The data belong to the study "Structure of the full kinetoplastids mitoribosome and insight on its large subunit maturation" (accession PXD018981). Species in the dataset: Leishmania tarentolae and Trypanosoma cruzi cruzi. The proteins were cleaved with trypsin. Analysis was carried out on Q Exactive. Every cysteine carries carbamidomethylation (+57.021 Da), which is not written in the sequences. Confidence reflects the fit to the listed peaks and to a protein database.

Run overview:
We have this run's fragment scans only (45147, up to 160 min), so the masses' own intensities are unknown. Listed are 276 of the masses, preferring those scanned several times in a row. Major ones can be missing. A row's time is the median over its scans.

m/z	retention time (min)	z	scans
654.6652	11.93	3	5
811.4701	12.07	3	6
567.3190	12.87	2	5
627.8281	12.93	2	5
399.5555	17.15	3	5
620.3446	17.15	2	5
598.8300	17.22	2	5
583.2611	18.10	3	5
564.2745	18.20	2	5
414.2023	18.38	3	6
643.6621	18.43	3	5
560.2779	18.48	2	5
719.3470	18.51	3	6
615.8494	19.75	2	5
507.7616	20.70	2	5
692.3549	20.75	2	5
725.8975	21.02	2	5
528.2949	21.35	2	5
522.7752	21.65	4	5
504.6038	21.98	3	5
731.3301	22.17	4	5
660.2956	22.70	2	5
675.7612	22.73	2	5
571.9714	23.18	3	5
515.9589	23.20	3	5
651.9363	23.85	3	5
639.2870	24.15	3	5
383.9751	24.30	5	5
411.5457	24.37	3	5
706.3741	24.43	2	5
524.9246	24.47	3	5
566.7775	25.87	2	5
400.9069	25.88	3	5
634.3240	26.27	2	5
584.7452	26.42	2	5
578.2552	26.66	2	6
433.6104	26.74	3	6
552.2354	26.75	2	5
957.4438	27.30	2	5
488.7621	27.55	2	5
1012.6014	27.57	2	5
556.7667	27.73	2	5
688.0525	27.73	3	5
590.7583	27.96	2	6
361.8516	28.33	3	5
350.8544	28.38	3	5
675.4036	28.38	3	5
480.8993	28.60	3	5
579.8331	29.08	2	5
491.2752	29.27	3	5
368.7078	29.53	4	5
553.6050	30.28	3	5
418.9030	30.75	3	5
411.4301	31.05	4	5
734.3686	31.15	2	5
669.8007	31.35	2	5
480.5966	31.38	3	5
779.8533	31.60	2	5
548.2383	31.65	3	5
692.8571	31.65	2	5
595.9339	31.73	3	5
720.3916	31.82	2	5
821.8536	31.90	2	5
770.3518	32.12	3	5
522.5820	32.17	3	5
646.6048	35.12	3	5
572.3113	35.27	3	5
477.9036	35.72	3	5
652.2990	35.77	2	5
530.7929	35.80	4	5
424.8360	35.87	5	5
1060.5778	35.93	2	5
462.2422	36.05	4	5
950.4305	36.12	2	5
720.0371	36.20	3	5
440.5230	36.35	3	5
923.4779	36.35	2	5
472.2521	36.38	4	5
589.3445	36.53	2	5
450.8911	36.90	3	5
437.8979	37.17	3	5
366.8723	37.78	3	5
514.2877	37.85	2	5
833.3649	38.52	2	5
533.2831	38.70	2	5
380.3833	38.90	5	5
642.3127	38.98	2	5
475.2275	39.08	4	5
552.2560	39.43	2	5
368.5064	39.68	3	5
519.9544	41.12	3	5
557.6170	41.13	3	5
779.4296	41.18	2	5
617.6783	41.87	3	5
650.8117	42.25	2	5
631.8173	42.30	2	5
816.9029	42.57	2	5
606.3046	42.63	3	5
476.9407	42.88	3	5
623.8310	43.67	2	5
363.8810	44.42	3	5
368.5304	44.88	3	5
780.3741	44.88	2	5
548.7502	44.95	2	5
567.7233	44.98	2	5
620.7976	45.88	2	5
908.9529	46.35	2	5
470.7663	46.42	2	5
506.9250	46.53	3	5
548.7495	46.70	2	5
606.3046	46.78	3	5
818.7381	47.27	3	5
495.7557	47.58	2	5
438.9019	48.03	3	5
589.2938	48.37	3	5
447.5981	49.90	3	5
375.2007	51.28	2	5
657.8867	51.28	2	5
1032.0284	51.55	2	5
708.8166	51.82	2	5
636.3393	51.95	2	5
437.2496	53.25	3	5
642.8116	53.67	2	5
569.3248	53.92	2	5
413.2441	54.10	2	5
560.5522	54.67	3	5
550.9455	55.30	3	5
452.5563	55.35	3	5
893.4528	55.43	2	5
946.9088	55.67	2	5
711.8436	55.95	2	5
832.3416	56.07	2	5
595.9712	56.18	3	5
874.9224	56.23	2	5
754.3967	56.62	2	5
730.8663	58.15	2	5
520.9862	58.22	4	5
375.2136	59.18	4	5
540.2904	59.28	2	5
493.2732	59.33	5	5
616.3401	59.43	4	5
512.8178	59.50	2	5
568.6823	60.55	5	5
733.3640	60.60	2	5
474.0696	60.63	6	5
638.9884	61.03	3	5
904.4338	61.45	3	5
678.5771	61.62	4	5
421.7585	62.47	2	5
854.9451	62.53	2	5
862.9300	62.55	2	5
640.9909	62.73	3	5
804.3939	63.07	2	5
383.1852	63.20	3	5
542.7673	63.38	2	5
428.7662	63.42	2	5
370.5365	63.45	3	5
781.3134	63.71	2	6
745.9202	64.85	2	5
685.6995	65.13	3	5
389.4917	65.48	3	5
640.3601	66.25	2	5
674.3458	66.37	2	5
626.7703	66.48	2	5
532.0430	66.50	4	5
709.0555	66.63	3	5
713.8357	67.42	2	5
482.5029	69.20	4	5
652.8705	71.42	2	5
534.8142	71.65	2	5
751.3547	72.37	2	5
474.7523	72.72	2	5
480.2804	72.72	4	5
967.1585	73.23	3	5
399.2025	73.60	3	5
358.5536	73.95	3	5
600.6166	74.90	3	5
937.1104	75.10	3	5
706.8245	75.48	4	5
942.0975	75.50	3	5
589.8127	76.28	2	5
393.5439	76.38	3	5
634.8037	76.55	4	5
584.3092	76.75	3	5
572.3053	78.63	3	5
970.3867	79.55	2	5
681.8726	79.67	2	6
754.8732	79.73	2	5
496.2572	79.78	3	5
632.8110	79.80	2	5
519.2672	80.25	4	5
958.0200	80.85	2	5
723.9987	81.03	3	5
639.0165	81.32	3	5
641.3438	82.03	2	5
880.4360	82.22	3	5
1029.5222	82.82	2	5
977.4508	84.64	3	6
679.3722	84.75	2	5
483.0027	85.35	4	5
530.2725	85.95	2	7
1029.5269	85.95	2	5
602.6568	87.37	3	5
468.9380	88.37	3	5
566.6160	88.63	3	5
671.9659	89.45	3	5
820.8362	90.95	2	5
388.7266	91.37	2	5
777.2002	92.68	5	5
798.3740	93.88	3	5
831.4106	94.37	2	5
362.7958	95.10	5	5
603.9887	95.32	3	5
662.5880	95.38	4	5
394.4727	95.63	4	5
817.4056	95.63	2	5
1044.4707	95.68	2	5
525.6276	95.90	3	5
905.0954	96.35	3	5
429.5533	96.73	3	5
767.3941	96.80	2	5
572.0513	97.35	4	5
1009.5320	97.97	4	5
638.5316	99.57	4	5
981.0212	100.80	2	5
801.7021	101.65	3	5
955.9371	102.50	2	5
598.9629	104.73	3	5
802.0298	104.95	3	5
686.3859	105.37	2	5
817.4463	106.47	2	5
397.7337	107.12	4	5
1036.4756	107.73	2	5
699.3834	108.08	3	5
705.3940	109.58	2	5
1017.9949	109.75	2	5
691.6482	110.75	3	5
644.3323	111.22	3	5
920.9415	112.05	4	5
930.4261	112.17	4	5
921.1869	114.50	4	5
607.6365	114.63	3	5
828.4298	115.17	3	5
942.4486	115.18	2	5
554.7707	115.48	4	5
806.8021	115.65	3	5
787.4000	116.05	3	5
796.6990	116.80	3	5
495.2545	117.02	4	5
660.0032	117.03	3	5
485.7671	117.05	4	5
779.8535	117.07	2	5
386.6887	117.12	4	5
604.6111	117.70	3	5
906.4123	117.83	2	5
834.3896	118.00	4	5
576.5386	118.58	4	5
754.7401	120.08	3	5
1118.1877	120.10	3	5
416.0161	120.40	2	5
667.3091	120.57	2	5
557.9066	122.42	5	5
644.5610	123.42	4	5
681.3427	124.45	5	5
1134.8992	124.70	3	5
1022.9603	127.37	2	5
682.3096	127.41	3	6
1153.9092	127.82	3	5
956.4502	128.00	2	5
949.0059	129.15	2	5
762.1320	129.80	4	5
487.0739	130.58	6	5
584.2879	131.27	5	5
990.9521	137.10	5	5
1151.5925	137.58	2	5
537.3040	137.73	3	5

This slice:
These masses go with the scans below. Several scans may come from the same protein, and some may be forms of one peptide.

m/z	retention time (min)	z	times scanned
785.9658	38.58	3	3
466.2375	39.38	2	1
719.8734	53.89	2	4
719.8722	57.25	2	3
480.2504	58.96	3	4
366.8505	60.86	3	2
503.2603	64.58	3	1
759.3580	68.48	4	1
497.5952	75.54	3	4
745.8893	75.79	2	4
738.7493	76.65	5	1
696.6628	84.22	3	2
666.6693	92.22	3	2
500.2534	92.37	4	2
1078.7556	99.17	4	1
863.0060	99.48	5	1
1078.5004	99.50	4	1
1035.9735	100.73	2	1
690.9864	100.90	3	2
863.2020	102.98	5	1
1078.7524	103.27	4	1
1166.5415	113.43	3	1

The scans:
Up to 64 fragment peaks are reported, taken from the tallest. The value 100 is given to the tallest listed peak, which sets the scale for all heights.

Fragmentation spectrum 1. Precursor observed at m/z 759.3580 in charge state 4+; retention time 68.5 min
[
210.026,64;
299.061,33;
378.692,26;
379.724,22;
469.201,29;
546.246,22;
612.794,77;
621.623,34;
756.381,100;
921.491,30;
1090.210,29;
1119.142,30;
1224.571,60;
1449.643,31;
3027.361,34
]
Likeliest peptide: GGSATTAEQKQQNQFYAPENQPISM[+15.9949]HR (60%) or anything else (40%)
Source protein: Putative Mitochondrial ribosomal protein S18 (C3747_57g66, A0A2V2WV26, Trypanosoma cruzi), if the peptide is right
Fragment matches: 756.381 -> y_6; 378.692 -> y_6^2+; 1224.571 -> y_10; 612.794 -> y_10^2+; 546.246 -> b_7; 469.201 -> internal PENQ

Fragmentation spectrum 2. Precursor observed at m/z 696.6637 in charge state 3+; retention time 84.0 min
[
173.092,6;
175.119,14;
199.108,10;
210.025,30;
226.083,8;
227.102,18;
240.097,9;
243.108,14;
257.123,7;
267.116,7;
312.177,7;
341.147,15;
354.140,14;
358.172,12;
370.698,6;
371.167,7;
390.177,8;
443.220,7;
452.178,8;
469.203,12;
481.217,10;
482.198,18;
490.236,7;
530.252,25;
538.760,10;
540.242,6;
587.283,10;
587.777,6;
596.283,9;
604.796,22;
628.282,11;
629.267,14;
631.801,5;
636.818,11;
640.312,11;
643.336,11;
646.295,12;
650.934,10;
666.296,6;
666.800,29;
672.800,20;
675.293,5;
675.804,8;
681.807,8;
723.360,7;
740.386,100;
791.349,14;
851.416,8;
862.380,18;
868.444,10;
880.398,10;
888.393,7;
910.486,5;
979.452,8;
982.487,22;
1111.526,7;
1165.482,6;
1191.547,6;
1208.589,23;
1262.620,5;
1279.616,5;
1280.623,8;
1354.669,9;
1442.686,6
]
Likeliest peptide: QQNQFYAPENQPISMHR (99%)
Source protein: Putative Mitochondrial ribosomal protein S18 (C3747_57g66, A0A2V2WV26, Trypanosoma cruzi)
Fragment matches: 175.119 -> y_1; 312.177 -> y_2; 443.220 -> y_3; 530.252 -> y_4; 643.336 -> y_5; 740.386 -> y_6; 370.698 -> y_6^2+; 868.444 -> y_7; 982.487 -> y_8; 1111.526 -> y_9; 1208.589 -> y_10; 604.796 -> y_10^2+; 1279.616 -> y_11; 640.312 -> y_11^2+; 1442.686 -> y_12; 257.123 -> b_2; 371.167 -> b_3; 646.295 -> b_5; 880.398 -> b_7; 723.360 -> y_6-NH3; 851.416 -> y_7-NH3; 1191.547 -> y_10-NH3; 596.283 -> y_10-NH3^2+; 631.801 -> y_11-NH3^2+; 240.097 -> b_2-NH3; 354.140 -> b_3-NH3; 481.217 -> b_4-H2O; 482.198 -> b_4-NH3; 628.282 -> b_5-H2O; 629.267 -> b_5-NH3; 791.349 -> b_6-H2O; 862.380 -> b_7-H2O; 199.108 -> internal PE-CO; 227.102 -> internal PE; 243.108 -> internal QN; 341.147 -> internal PEN; 390.177 -> internal NQF; 469.203 -> internal PENQ; 1280.623 -> y_11 isotope

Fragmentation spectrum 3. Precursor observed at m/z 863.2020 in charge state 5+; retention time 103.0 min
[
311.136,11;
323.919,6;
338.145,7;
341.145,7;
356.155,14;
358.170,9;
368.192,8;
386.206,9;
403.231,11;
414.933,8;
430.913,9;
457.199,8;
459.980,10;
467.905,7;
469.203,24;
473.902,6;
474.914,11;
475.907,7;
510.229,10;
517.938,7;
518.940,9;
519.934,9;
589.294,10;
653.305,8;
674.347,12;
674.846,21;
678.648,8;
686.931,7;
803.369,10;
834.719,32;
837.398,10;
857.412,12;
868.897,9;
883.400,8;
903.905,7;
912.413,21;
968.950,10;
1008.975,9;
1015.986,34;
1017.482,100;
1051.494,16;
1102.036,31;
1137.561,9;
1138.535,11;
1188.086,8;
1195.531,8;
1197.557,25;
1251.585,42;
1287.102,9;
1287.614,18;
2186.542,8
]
Likeliest peptide: GGSATTAEQKQQNQFYAPENQPISMHRN[+0.9840]NISYMADVER (75%) or GGSATTAEQKQQNQFYAPENQPISMHRNN[+0.9840]ISYMADVER (15%) or anything else (10%)
Source protein: Putative Mitochondrial ribosomal protein S18 (C3747_57g66, A0A2V2WV26, Trypanosoma cruzi)
Fragment matches for the first candidate: 403.231 -> y_3; 589.294 -> y_5; 883.400 -> y_7; 1197.557 -> y_10; 803.369 -> y_13^2+; 868.897 -> y_14^2+; 912.413 -> y_15^2+; 968.950 -> y_16^2+; 1017.482 -> y_17^2+; 1138.535 -> y_19^2+; 1251.585 -> y_21^2+; 834.719 -> y_21^3+; 1287.102 -> y_22^2+; 386.206 -> y_3-NH3; 903.905 -> y_15-NH3^2+; 1008.975 -> y_17-NH3^2+; 356.155 -> b_5-H2O; 457.199 -> b_6-H2O; 341.145 -> internal PEN; 469.203 -> internal PENQ; 1287.614 -> y_22^2+ isotope

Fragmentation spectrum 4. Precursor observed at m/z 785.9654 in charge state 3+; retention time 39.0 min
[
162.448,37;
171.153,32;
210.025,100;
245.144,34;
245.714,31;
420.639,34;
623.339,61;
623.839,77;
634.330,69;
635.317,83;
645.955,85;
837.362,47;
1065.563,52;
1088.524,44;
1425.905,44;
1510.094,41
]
Likeliest peptide: no confident match

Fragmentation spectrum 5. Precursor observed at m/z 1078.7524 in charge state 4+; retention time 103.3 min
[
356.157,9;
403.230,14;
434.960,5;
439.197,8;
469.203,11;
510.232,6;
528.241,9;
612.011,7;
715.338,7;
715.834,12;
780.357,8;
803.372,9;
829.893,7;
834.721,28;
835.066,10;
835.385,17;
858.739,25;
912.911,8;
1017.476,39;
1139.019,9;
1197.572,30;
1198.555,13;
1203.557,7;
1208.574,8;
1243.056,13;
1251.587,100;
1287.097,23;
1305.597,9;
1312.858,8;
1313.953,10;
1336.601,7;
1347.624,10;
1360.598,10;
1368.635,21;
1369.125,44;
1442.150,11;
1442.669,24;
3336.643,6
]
Likeliest peptide: GGSATTAEQKQQNQFYAPENQPISMHRN[+0.9840]NISYMADVER (30%) or GGSATTAEQKQQNQFYAPENQPISMHRNN[+0.9840]ISYMADVER (25%) or anything else (45%)
Source protein: Putative Mitochondrial ribosomal protein S18 (C3747_57g66, A0A2V2WV26, Trypanosoma cruzi), if the peptide is right
Fragment matches for the first candidate: 403.230 -> y_3; 1197.572 -> y_10; 803.372 -> y_13^2+; 1017.476 -> y_17^2+; 1251.587 -> y_21^2+; 834.721 -> y_21^3+; 1287.097 -> y_22^2+; 1368.635 -> y_23^2+; 1442.150 -> y_24^2+; 715.338 -> b_14^2+; 1243.056 -> y_21-NH3^2+; 356.157 -> b_5-H2O; 528.241 -> b_7-H2O; 780.357 -> b_15-NH3^2+; 439.197 -> internal QFY; 469.203 -> internal PENQ; 510.232 -> internal QFYA; 715.834 -> b_14^2+ isotope; 1369.125 -> y_23^2+ isotope

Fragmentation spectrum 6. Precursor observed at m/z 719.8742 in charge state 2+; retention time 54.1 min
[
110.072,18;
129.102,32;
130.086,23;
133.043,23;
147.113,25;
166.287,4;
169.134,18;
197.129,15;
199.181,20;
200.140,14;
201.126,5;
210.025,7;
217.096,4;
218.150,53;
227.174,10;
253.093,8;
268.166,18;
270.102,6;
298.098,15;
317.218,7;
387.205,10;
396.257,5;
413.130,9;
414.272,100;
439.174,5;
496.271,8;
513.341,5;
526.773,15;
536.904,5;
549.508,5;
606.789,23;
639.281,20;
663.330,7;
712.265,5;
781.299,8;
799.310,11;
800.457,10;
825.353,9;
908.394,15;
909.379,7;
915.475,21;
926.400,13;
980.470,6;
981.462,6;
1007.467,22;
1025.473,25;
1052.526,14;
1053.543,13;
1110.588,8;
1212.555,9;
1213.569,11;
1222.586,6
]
Likeliest peptide: KCSFGSSATVGLPK (85%) or anything else (15%)
Source protein: Putative trans-sialidase, Group VIII (C4B63_1g788, A0A2V2W4X1, Trypanosoma cruzi)
Fragment matches: 147.113 -> y_1; 414.272 -> y_4; 513.341 -> y_5; 825.353 -> b_8; 926.400 -> b_9; 1025.473 -> b_10; 129.102 -> y_1-H2O; 130.086 -> y_1-NH3; 396.257 -> y_4-H2O; 908.394 -> b_9-H2O; 909.379 -> b_9-NH3; 1007.467 -> b_10-H2O; 268.166 -> internal GLP; 133.043 -> C(cam) immonium

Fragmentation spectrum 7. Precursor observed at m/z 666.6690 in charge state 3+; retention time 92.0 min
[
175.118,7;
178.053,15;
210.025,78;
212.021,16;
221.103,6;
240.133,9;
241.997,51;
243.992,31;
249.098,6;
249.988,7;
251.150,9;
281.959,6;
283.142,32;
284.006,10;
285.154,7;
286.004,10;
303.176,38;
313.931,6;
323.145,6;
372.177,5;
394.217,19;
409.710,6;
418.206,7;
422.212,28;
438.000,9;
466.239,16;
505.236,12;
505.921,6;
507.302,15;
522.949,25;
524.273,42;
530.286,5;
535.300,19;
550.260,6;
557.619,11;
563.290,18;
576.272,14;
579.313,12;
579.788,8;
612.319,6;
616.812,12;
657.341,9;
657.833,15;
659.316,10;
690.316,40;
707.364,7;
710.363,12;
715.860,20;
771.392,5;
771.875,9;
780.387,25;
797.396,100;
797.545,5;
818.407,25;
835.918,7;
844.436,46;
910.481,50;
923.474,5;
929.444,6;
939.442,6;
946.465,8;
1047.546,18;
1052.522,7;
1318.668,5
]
Likeliest peptide: YFKELEELQKNASN[+0.9840]GAR (99%)
Source protein: Putative Mitochondrial ribosomal protein S18 (C3747_57g66, A0A2V2WV26, Trypanosoma cruzi)
Fragment matches: 175.118 -> y_1; 303.176 -> y_3; 418.206 -> y_4; 505.236 -> y_5; 576.272 -> y_6; 690.316 -> y_7; 818.407 -> y_8; 409.710 -> y_8^2+; 946.465 -> y_9; 530.286 -> y_10^2+; 659.316 -> y_12^2+; 715.860 -> y_13^2+; 780.387 -> y_14^2+; 844.436 -> y_15^2+; 563.290 -> y_15^3+; 939.442 -> b_7; 1052.522 -> b_8; 929.444 -> y_9-NH3; 707.364 -> y_13-NH3^2+; 771.392 -> y_14-H2O^2+; 771.875 -> y_14-NH3^2+; 835.918 -> y_15-NH3^2+; 422.212 -> b_3-NH3; 550.260 -> b_4-H2O; 283.142 -> a_2; 372.177 -> internal ELE

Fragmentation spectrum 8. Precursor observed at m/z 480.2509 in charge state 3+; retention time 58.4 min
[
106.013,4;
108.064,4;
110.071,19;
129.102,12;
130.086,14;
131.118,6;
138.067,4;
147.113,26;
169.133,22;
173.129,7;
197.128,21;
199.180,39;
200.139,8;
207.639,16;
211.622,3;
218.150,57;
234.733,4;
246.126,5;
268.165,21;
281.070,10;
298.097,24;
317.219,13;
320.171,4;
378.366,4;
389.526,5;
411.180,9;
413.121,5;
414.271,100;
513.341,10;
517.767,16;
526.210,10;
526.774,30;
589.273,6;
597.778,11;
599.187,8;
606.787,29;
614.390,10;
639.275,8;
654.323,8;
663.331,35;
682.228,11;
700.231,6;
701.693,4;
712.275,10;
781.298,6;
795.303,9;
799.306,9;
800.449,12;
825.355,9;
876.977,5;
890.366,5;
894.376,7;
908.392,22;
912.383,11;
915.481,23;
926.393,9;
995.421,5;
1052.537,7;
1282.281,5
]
Same neutral mass as scan 6, at another charge, but 4 min later. Shared peaks include scan 6's b_8, y_1, y_4 and y_5.
Likeliest peptide: KCSFGSSATVGLPK (90%)
Source protein: Putative trans-sialidase, Group VIII (C4B63_1g788, A0A2V2W4X1, Trypanosoma cruzi)
Fragment matches: 147.113 -> y_1; 414.271 -> y_4; 207.639 -> y_4^2+; 513.341 -> y_5; 614.390 -> y_6; 825.355 -> b_8; 129.102 -> y_1-H2O; 130.086 -> y_1-NH3; 908.392 -> b_9-H2O; 268.165 -> internal GLP

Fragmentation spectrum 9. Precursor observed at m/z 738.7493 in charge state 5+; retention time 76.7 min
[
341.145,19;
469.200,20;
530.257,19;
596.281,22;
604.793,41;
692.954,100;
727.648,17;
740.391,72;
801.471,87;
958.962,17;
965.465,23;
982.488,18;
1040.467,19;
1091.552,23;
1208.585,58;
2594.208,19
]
Likeliest peptide: NASN[+0.9840]GARGGSATTAEQKQQNQFYAPENQPISMHR (35%) or N[+0.9840]ASNGARGGSATTAEQKQQNQFYAPENQPISMHR (10%) or NASNGARGGSATTAEQKQQN[+0.9840]QFYAPENQPISMHR (5%) or anything else (50%)
Source protein: Putative Mitochondrial ribosomal protein S18 (C3747_57g66, A0A2V2WV26, Trypanosoma cruzi), if the peptide is right
Fragment matches for the first candidate: 530.257 -> y_4; 740.391 -> y_6; 982.488 -> y_8; 1208.585 -> y_10; 604.793 -> y_10^2+; 965.465 -> y_8-NH3; 596.281 -> y_10-NH3^2+; 341.145 -> internal PEN

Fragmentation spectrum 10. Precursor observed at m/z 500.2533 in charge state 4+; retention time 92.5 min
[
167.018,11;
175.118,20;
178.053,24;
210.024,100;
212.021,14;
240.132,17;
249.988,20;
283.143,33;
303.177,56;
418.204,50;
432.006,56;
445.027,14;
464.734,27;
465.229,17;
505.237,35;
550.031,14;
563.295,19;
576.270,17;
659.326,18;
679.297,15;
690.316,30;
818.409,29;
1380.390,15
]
Same neutral mass as scan 7, at another charge and at about the same time. Recurring here: scan 7's y_3, y_4, y_5, y_6, y_7, y_8, y_12^2+ and y_15^3+.
Likeliest peptide: YFKELEELQKNASN[+0.9840]GAR (99%)
Source protein: Putative Mitochondrial ribosomal protein S18 (C3747_57g66, A0A2V2WV26, Trypanosoma cruzi)
Fragment matches: 175.118 -> y_1; 303.177 -> y_3; 418.204 -> y_4; 505.237 -> y_5; 576.270 -> y_6; 690.316 -> y_7; 818.409 -> y_8; 659.326 -> y_12^2+; 563.295 -> y_15^3+; 464.734 -> y_9-H2O^2+; 465.229 -> y_9-NH3^2+; 283.143 -> a_2

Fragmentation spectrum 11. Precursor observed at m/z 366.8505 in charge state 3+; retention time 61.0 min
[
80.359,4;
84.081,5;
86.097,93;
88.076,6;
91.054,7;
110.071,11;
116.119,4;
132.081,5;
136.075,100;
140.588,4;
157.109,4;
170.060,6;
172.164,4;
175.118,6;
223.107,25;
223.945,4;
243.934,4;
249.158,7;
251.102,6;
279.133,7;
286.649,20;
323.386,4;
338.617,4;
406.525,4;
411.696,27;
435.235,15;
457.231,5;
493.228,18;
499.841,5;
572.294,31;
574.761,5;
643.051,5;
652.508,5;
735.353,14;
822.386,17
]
Likeliest peptide: LYSYHRPY (99%)
Source protein: Dnaj-like protein (LtaPh_3011400, A0A640KMY6, Leishmania tarentolae)
Fragment matches: 279.133 -> y_2; 435.235 -> y_3; 572.294 -> y_4; 286.649 -> y_4^2+; 735.353 -> y_5; 822.386 -> y_6; 411.696 -> y_6^2+; 493.228 -> y_7^2+; 249.158 -> a_2; 223.107 -> internal YS-CO; 251.102 -> internal YS; 457.231 -> internal YHR; 86.097 -> L/I immonium; 110.071 -> H immonium; 136.075 -> Y immonium

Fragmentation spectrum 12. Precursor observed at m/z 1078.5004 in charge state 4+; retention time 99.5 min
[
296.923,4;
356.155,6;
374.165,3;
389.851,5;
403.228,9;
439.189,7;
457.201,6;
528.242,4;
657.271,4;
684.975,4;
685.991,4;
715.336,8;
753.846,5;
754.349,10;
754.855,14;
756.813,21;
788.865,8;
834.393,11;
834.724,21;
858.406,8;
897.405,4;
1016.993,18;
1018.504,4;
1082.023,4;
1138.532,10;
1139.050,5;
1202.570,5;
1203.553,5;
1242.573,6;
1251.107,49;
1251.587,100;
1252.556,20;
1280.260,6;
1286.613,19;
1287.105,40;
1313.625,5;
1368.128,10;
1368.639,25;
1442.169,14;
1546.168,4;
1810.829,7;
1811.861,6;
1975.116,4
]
Likeliest peptide: GGSATTAEQKQQNQFYAPENQPISMHRNNISYMADVER (60%) or anything else (40%)
Source protein: Putative Mitochondrial ribosomal protein S18 (C3747_57g66, A0A2V2WV26, Trypanosoma cruzi), if the peptide is right
Fragment matches: 403.228 -> y_3; 1016.993 -> y_17^2+; 1202.570 -> y_20^2+; 1251.107 -> y_21^2+; 834.393 -> y_21^3+; 1286.613 -> y_22^2+; 1368.128 -> y_23^2+; 374.165 -> b_5; 715.336 -> b_14^2+; 788.865 -> b_15^2+; 1810.829 -> b_17; 1242.573 -> y_21-NH3^2+; 356.155 -> b_5-H2O; 457.201 -> b_6-H2O; 528.242 -> b_7-H2O; 897.405 -> b_17-NH3^2+; 834.724 -> y_21^3+ isotope; 1287.105 -> y_22^2+ isotope; 1368.639 -> y_23^2+ isotope

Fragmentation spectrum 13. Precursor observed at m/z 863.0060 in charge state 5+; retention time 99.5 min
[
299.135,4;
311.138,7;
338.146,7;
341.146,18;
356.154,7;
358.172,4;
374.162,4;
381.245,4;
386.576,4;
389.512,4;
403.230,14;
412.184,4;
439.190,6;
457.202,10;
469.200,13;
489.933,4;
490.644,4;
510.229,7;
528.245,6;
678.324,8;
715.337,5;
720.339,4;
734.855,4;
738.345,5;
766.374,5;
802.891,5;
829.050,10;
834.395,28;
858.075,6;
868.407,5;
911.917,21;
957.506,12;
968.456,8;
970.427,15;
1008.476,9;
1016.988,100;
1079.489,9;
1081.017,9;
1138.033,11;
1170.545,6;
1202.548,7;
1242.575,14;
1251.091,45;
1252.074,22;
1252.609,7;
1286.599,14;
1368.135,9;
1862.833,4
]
Likeliest peptide: GGSATTAEQKQQNQFYAPENQPISMHRNNISYMADVER (90%)
Source protein: Putative Mitochondrial ribosomal protein S18 (C3747_57g66, A0A2V2WV26, Trypanosoma cruzi)
Fragment matches: 403.230 -> y_3; 720.339 -> y_6; 970.427 -> y_8; 802.891 -> y_13^2+; 868.407 -> y_14^2+; 911.917 -> y_15^2+; 968.456 -> y_16^2+; 1016.988 -> y_17^2+; 678.324 -> y_17^3+; 1081.017 -> y_18^2+; 1138.033 -> y_19^2+; 1202.548 -> y_20^2+; 1251.091 -> y_21^2+; 834.395 -> y_21^3+; 1286.599 -> y_22^2+; 858.075 -> y_22^3+; 1368.135 -> y_23^2+; 374.162 -> b_5; 715.337 -> b_14^2+; 1008.476 -> y_17-NH3^2+; 1242.575 -> y_21-NH3^2+; 356.154 -> b_5-H2O; 457.202 -> b_6-H2O; 528.245 -> b_7-H2O; 1170.545 -> b_12-NH3; 311.138 -> internal FY; 341.146 -> internal PEN; 412.184 -> internal APEN; 469.200 -> internal PENQ

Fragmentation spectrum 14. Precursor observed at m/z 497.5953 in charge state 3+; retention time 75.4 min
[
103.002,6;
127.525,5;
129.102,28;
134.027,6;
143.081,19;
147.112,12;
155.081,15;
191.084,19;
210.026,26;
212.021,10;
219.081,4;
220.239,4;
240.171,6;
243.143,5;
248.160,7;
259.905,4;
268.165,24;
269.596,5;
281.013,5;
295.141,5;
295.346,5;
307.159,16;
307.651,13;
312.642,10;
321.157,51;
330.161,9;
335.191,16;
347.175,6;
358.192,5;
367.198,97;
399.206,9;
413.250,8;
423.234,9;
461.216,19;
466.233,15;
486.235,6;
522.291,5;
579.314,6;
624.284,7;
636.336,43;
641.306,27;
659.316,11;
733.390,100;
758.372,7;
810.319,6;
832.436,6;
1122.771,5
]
Likeliest peptide: SMKNPTVPGLMSTK (99%)
Source protein: Putative Mitochondrial ribosomal protein S18 (C3747_57g66, A0A2V2WV26, Trypanosoma cruzi)
Fragment matches: 147.112 -> y_1; 248.160 -> y_2; 335.191 -> y_3; 466.233 -> y_4; 579.314 -> y_5; 636.336 -> y_6; 733.390 -> y_7; 367.198 -> y_7^2+; 219.081 -> b_2; 347.175 -> b_3; 461.216 -> b_4; 659.316 -> b_6; 330.161 -> b_6^2+; 129.102 -> y_1-H2O; 358.192 -> y_7-H2O^2+; 641.306 -> b_6-H2O; 321.157 -> b_6-H2O^2+; 191.084 -> a_2; 155.081 -> internal PG; 243.143 -> internal KN; 268.165 -> internal PGL; 399.206 -> internal PGLM; 486.235 -> internal PGLMS

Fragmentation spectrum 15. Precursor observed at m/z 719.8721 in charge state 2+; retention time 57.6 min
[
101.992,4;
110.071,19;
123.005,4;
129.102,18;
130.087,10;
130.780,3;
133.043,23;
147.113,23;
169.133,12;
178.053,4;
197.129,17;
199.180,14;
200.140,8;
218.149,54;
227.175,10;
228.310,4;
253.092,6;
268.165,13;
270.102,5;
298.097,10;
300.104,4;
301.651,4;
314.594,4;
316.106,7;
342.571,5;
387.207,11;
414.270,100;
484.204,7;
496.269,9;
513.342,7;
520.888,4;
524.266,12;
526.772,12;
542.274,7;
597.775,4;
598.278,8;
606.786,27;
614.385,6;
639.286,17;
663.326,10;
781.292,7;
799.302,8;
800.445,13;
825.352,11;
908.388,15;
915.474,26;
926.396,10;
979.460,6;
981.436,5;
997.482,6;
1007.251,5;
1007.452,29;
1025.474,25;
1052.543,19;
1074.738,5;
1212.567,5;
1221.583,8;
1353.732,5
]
Same neutral mass as scan 8, in a different charge state. Recurring here: scan 8's b_8, y_1, y_4, y_5 and y_6.
Likeliest peptide: KCSFGSSATVGLPK (90%)
Source protein: Putative trans-sialidase, Group VIII (C4B63_1g788, A0A2V2W4X1, Trypanosoma cruzi)
Fragment matches: 147.113 -> y_1; 414.270 -> y_4; 513.342 -> y_5; 614.385 -> y_6; 825.352 -> b_8; 926.396 -> b_9; 1025.474 -> b_10; 129.102 -> y_1-H2O; 130.087 -> y_1-NH3; 908.388 -> b_9-H2O; 1007.452 -> b_10-H2O; 997.482 -> a_10; 268.165 -> internal GLP; 133.043 -> C(cam) immonium

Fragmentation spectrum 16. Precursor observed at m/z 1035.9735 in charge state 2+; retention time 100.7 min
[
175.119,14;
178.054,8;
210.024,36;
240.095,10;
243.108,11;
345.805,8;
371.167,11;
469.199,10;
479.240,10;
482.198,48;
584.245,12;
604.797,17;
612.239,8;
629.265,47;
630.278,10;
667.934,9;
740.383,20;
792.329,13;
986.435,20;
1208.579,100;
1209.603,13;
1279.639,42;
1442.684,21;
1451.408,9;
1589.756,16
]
Against scan 2, this peptide measures about 17.04 Da lighter. Recurring here: that scan's y_1, y_6, y_10, y_10^2+, y_11 and y_12. Shifted by that mass: scan 2's b_5 to 629.265.
Likeliest peptide: [-17.0265]-QQNQFYAPENQPISMHR (90%)
Source protein: Putative Mitochondrial ribosomal protein S18 (C3747_57g66, A0A2V2WV26, Trypanosoma cruzi)
Fragment matches: 175.119 -> y_1; 740.383 -> y_6; 1208.579 -> y_10; 604.797 -> y_10^2+; 1279.639 -> y_11; 1442.684 -> y_12; 1589.756 -> y_13; 240.095 -> b_2; 482.198 -> b_4; 629.265 -> b_5; 792.329 -> b_6; 612.239 -> b_5-NH3; 243.108 -> internal QN; 371.167 -> internal QNQ; 469.199 -> internal PENQ

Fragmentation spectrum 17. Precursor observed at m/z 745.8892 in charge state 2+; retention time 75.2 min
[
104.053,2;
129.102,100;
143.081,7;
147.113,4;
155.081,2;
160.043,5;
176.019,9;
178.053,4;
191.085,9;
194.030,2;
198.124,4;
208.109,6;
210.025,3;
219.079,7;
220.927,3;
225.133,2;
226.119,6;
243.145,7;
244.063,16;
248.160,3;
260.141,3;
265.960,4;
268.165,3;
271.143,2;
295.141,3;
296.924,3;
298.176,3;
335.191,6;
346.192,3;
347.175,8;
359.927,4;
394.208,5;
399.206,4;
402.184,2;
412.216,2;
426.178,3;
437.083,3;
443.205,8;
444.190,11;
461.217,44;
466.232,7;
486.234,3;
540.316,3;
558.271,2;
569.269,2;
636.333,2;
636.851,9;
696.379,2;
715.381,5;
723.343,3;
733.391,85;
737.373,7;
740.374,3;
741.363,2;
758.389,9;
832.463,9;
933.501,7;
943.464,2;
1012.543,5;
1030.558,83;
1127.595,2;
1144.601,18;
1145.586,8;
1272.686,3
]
The same neutral mass as scan 14, in a different charge state and at about the same time. Recurring here: scan 14's b_3, b_4, y_1, y_2, y_3, y_4, y_6 and y_7.
Likeliest peptide: SMKNPTVPGLMSTK (99%)
Source protein: Putative Mitochondrial ribosomal protein S18 (C3747_57g66, A0A2V2WV26, Trypanosoma cruzi)
Fragment matches: 147.113 -> y_1; 248.160 -> y_2; 335.191 -> y_3; 466.232 -> y_4; 636.333 -> y_6; 733.391 -> y_7; 832.463 -> y_8; 933.501 -> y_9; 1030.558 -> y_10; 1144.601 -> y_11; 1272.686 -> y_12; 636.851 -> y_12^2+; 219.079 -> b_2; 347.175 -> b_3; 461.217 -> b_4; 558.271 -> b_5; 758.389 -> b_7; 129.102 -> y_1-H2O; 715.381 -> y_7-H2O; 1012.543 -> y_10-H2O; 443.205 -> b_4-H2O; 444.190 -> b_4-NH3; 740.374 -> b_7-H2O; 741.363 -> b_7-NH3; 191.085 -> a_2; 737.373 -> parent-NH3^2+; 155.081 -> internal PG; 243.145 -> internal KN; 260.141 -> internal MK; 268.165 -> internal PGL; 298.176 -> internal PTV; 399.206 -> internal PGLM; 412.216 -> internal NPTV; 486.234 -> internal PGLMS; 104.053 -> M immonium

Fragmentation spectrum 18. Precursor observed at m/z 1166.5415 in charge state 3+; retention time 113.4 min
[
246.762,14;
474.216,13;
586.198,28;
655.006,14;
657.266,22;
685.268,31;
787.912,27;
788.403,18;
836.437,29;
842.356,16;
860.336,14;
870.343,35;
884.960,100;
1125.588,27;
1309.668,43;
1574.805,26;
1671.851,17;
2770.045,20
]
Likeliest peptide: none found

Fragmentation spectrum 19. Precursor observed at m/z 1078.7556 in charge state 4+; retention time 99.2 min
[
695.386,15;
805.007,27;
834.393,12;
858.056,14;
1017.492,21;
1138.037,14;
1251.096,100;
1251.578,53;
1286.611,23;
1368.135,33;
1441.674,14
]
Likeliest peptide: GGSATTAEQKQQNQFYAPENQPISMHRNNISYMADVER isolated at M+1 (55%) or anything else (45%)
Source protein: Putative Mitochondrial ribosomal protein S18 (C3747_57g66, A0A2V2WV26, Trypanosoma cruzi), if the peptide is right
Fragment matches: 1138.037 -> y_19^2+; 1251.096 -> y_21^2+; 834.393 -> y_21^3+; 1286.611 -> y_22^2+; 1368.135 -> y_23^2+; 1441.674 -> y_24^2+

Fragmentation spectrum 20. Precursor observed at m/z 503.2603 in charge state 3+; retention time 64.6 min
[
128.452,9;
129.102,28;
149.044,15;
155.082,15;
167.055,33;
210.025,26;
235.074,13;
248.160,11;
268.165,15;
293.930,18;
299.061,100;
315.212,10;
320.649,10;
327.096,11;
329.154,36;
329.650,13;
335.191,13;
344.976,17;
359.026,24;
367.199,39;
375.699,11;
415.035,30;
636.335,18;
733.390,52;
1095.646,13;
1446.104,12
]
Likeliest peptide: SM[+15.9949]KNPTVPGLMSTK isolated at M+1 (90%)
Source protein: Putative Mitochondrial ribosomal protein S18 (C3747_57g66, A0A2V2WV26, Trypanosoma cruzi)
Fragment matches: 248.160 -> y_2; 335.191 -> y_3; 636.335 -> y_6; 733.390 -> y_7; 367.199 -> y_7^2+; 235.074 -> b_2; 129.102 -> y_1-H2O; 329.154 -> b_6-H2O^2+; 268.165 -> internal PGL

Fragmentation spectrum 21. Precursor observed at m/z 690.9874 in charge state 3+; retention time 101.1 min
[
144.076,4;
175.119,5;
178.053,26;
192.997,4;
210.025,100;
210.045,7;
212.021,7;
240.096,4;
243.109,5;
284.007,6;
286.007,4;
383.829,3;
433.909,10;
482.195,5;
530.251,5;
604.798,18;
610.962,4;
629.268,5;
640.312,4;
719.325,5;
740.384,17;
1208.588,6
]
Same neutral mass as scan 16, at another charge and at about the same time. Recurring here: that scan's b_2, b_4, b_5, y_1, y_6, y_10 and y_10^2+.
Likeliest peptide: [-17.0265]-QQNQFYAPENQPISMHR (99%)
Source protein: Putative Mitochondrial ribosomal protein S18 (C3747_57g66, A0A2V2WV26, Trypanosoma cruzi)
Fragment matches: 175.119 -> y_1; 530.251 -> y_4; 740.384 -> y_6; 1208.588 -> y_10; 604.798 -> y_10^2+; 640.312 -> y_11^2+; 240.096 -> b_2; 482.195 -> b_4; 629.268 -> b_5

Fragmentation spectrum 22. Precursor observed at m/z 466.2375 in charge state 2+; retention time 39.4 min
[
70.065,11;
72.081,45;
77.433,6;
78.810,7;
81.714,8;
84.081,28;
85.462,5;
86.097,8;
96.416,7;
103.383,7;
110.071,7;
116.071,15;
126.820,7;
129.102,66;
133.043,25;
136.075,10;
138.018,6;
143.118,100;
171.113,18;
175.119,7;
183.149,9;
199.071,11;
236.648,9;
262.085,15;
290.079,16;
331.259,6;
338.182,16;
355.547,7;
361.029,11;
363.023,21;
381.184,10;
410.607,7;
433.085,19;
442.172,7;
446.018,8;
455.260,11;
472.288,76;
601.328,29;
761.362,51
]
Likeliest peptide: AVCEPISR (70%) or anything else (30%)
Source protein: Putative NADH dehydrogenase (C3747_33g182, A0A2V2X1W3, Trypanosoma cruzi), if the peptide is right
Fragment matches: 175.119 -> y_1; 472.288 -> y_4; 236.648 -> y_4^2+; 601.328 -> y_5; 761.362 -> y_6; 381.184 -> y_6^2+; 171.113 -> b_2; 455.260 -> y_4-NH3; 442.172 -> b_4-H2O; 143.118 -> a_2; 262.085 -> internal CE-CO; 290.079 -> internal CE; 70.065 -> P immonium; 72.081 -> V immonium; 86.097 -> L/I immonium; 133.043 -> C(cam) immonium

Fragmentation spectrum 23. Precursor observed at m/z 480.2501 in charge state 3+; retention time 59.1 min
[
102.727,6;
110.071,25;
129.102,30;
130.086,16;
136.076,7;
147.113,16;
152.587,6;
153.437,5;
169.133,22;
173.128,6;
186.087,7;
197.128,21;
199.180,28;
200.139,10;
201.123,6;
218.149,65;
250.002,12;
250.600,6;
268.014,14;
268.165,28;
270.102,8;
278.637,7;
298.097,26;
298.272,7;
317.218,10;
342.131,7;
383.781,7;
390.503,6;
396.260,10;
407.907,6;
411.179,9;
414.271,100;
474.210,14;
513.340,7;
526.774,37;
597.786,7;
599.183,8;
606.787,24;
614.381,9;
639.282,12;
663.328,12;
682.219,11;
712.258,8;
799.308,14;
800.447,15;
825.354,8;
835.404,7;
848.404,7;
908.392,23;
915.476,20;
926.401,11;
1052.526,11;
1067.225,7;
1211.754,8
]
Same neutral mass as scan 15, at another charge, but 2 min later. Recurring here: scan 15's b_8, b_9, y_1, y_4, y_5 and y_6.
Likeliest peptide: KCSFGSSATVGLPK (90%)
Source protein: Putative trans-sialidase, Group VIII (C4B63_1g788, A0A2V2W4X1, Trypanosoma cruzi)
Fragment matches: 147.113 -> y_1; 414.271 -> y_4; 513.340 -> y_5; 614.381 -> y_6; 825.354 -> b_8; 926.401 -> b_9; 129.102 -> y_1-H2O; 130.086 -> y_1-NH3; 396.260 -> y_4-H2O; 908.392 -> b_9-H2O; 268.165 -> internal GLP

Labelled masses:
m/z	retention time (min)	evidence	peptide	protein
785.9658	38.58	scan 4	unknown	-
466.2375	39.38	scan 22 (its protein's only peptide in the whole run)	AVCEPISR (uncertain)	Putative NADH dehydrogenase (A0A2V2X1W3), if the peptide is right (rests on one peptide)
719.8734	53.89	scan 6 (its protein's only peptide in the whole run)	KCSFGSSATVGLPK	Putative trans-sialidase, Group VIII (A0A2V2W4X1) (rests on one peptide)
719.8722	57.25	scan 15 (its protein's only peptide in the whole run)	KCSFGSSATVGLPK	Putative trans-sialidase, Group VIII (A0A2V2W4X1) (rests on one peptide)
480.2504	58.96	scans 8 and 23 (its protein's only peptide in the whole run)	KCSFGSSATVGLPK	Putative trans-sialidase, Group VIII (A0A2V2W4X1) (rests on one peptide)
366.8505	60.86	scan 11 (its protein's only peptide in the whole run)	LYSYHRPY	Dnaj-like protein (A0A640KMY6) (rests on one peptide)
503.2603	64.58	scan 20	SM[+15.9949]KNPTVPGLMSTK isolated at M+1	Putative Mitochondrial ribosomal protein S18 (A0A2V2WV26)
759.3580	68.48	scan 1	GGSATTAEQKQQNQFYAPENQPISM[+15.9949]HR (uncertain)	Putative Mitochondrial ribosomal protein S18 (A0A2V2WV26), if the peptide is right
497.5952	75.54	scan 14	SMKNPTVPGLMSTK	Putative Mitochondrial ribosomal protein S18 (A0A2V2WV26)
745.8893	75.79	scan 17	SMKNPTVPGLMSTK	Putative Mitochondrial ribosomal protein S18 (A0A2V2WV26)
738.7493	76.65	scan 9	NASN[+0.9840]GARGGSATTAEQKQQNQFYAPENQPISMHR (only a guess)	Putative Mitochondrial ribosomal protein S18 (A0A2V2WV26), if the peptide is right
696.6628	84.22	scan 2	QQNQFYAPENQPISMHR	Putative Mitochondrial ribosomal protein S18 (A0A2V2WV26)
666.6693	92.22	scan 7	YFKELEELQKNASN[+0.9840]GAR	Putative Mitochondrial ribosomal protein S18 (A0A2V2WV26)
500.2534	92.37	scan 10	YFKELEELQKNASN[+0.9840]GAR	Putative Mitochondrial ribosomal protein S18 (A0A2V2WV26)
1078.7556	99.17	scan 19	GGSATTAEQKQQNQFYAPENQPISMHRNNISYMADVER isolated at M+1 (uncertain)	Putative Mitochondrial ribosomal protein S18 (A0A2V2WV26), if the peptide is right
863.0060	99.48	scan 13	GGSATTAEQKQQNQFYAPENQPISMHRNNISYMADVER	Putative Mitochondrial ribosomal protein S18 (A0A2V2WV26)
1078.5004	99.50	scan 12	GGSATTAEQKQQNQFYAPENQPISMHRNNISYMADVER (uncertain)	Putative Mitochondrial ribosomal protein S18 (A0A2V2WV26), if the peptide is right
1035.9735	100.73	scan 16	[-17.0265]-QQNQFYAPENQPISMHR	Putative Mitochondrial ribosomal protein S18 (A0A2V2WV26)
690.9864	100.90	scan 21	[-17.0265]-QQNQFYAPENQPISMHR	Putative Mitochondrial ribosomal protein S18 (A0A2V2WV26)
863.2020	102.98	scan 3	GGSATTAEQKQQNQFYAPENQPISMHRN[+0.9840]NISYMADVER (site uncertain)	Putative Mitochondrial ribosomal protein S18 (A0A2V2WV26)
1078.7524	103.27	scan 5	GGSATTAEQKQQNQFYAPENQPISMHRN[+0.9840]NISYMADVER (only a guess)	Putative Mitochondrial ribosomal protein S18 (A0A2V2WV26), if the peptide is right
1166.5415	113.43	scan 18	unknown	-

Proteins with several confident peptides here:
- Scans 2, 3, 7, 10, 13, 14, 16, 17, 20 and 21: 4 peptides of Putative Mitochondrial ribosomal protein S18 (C3747_57g66, A0A2V2WV26, Trypanosoma cruzi). These scans cover residues 221-289 of its 319 residues. Scans 1, 5, 9, 12 and 19 may belong here too.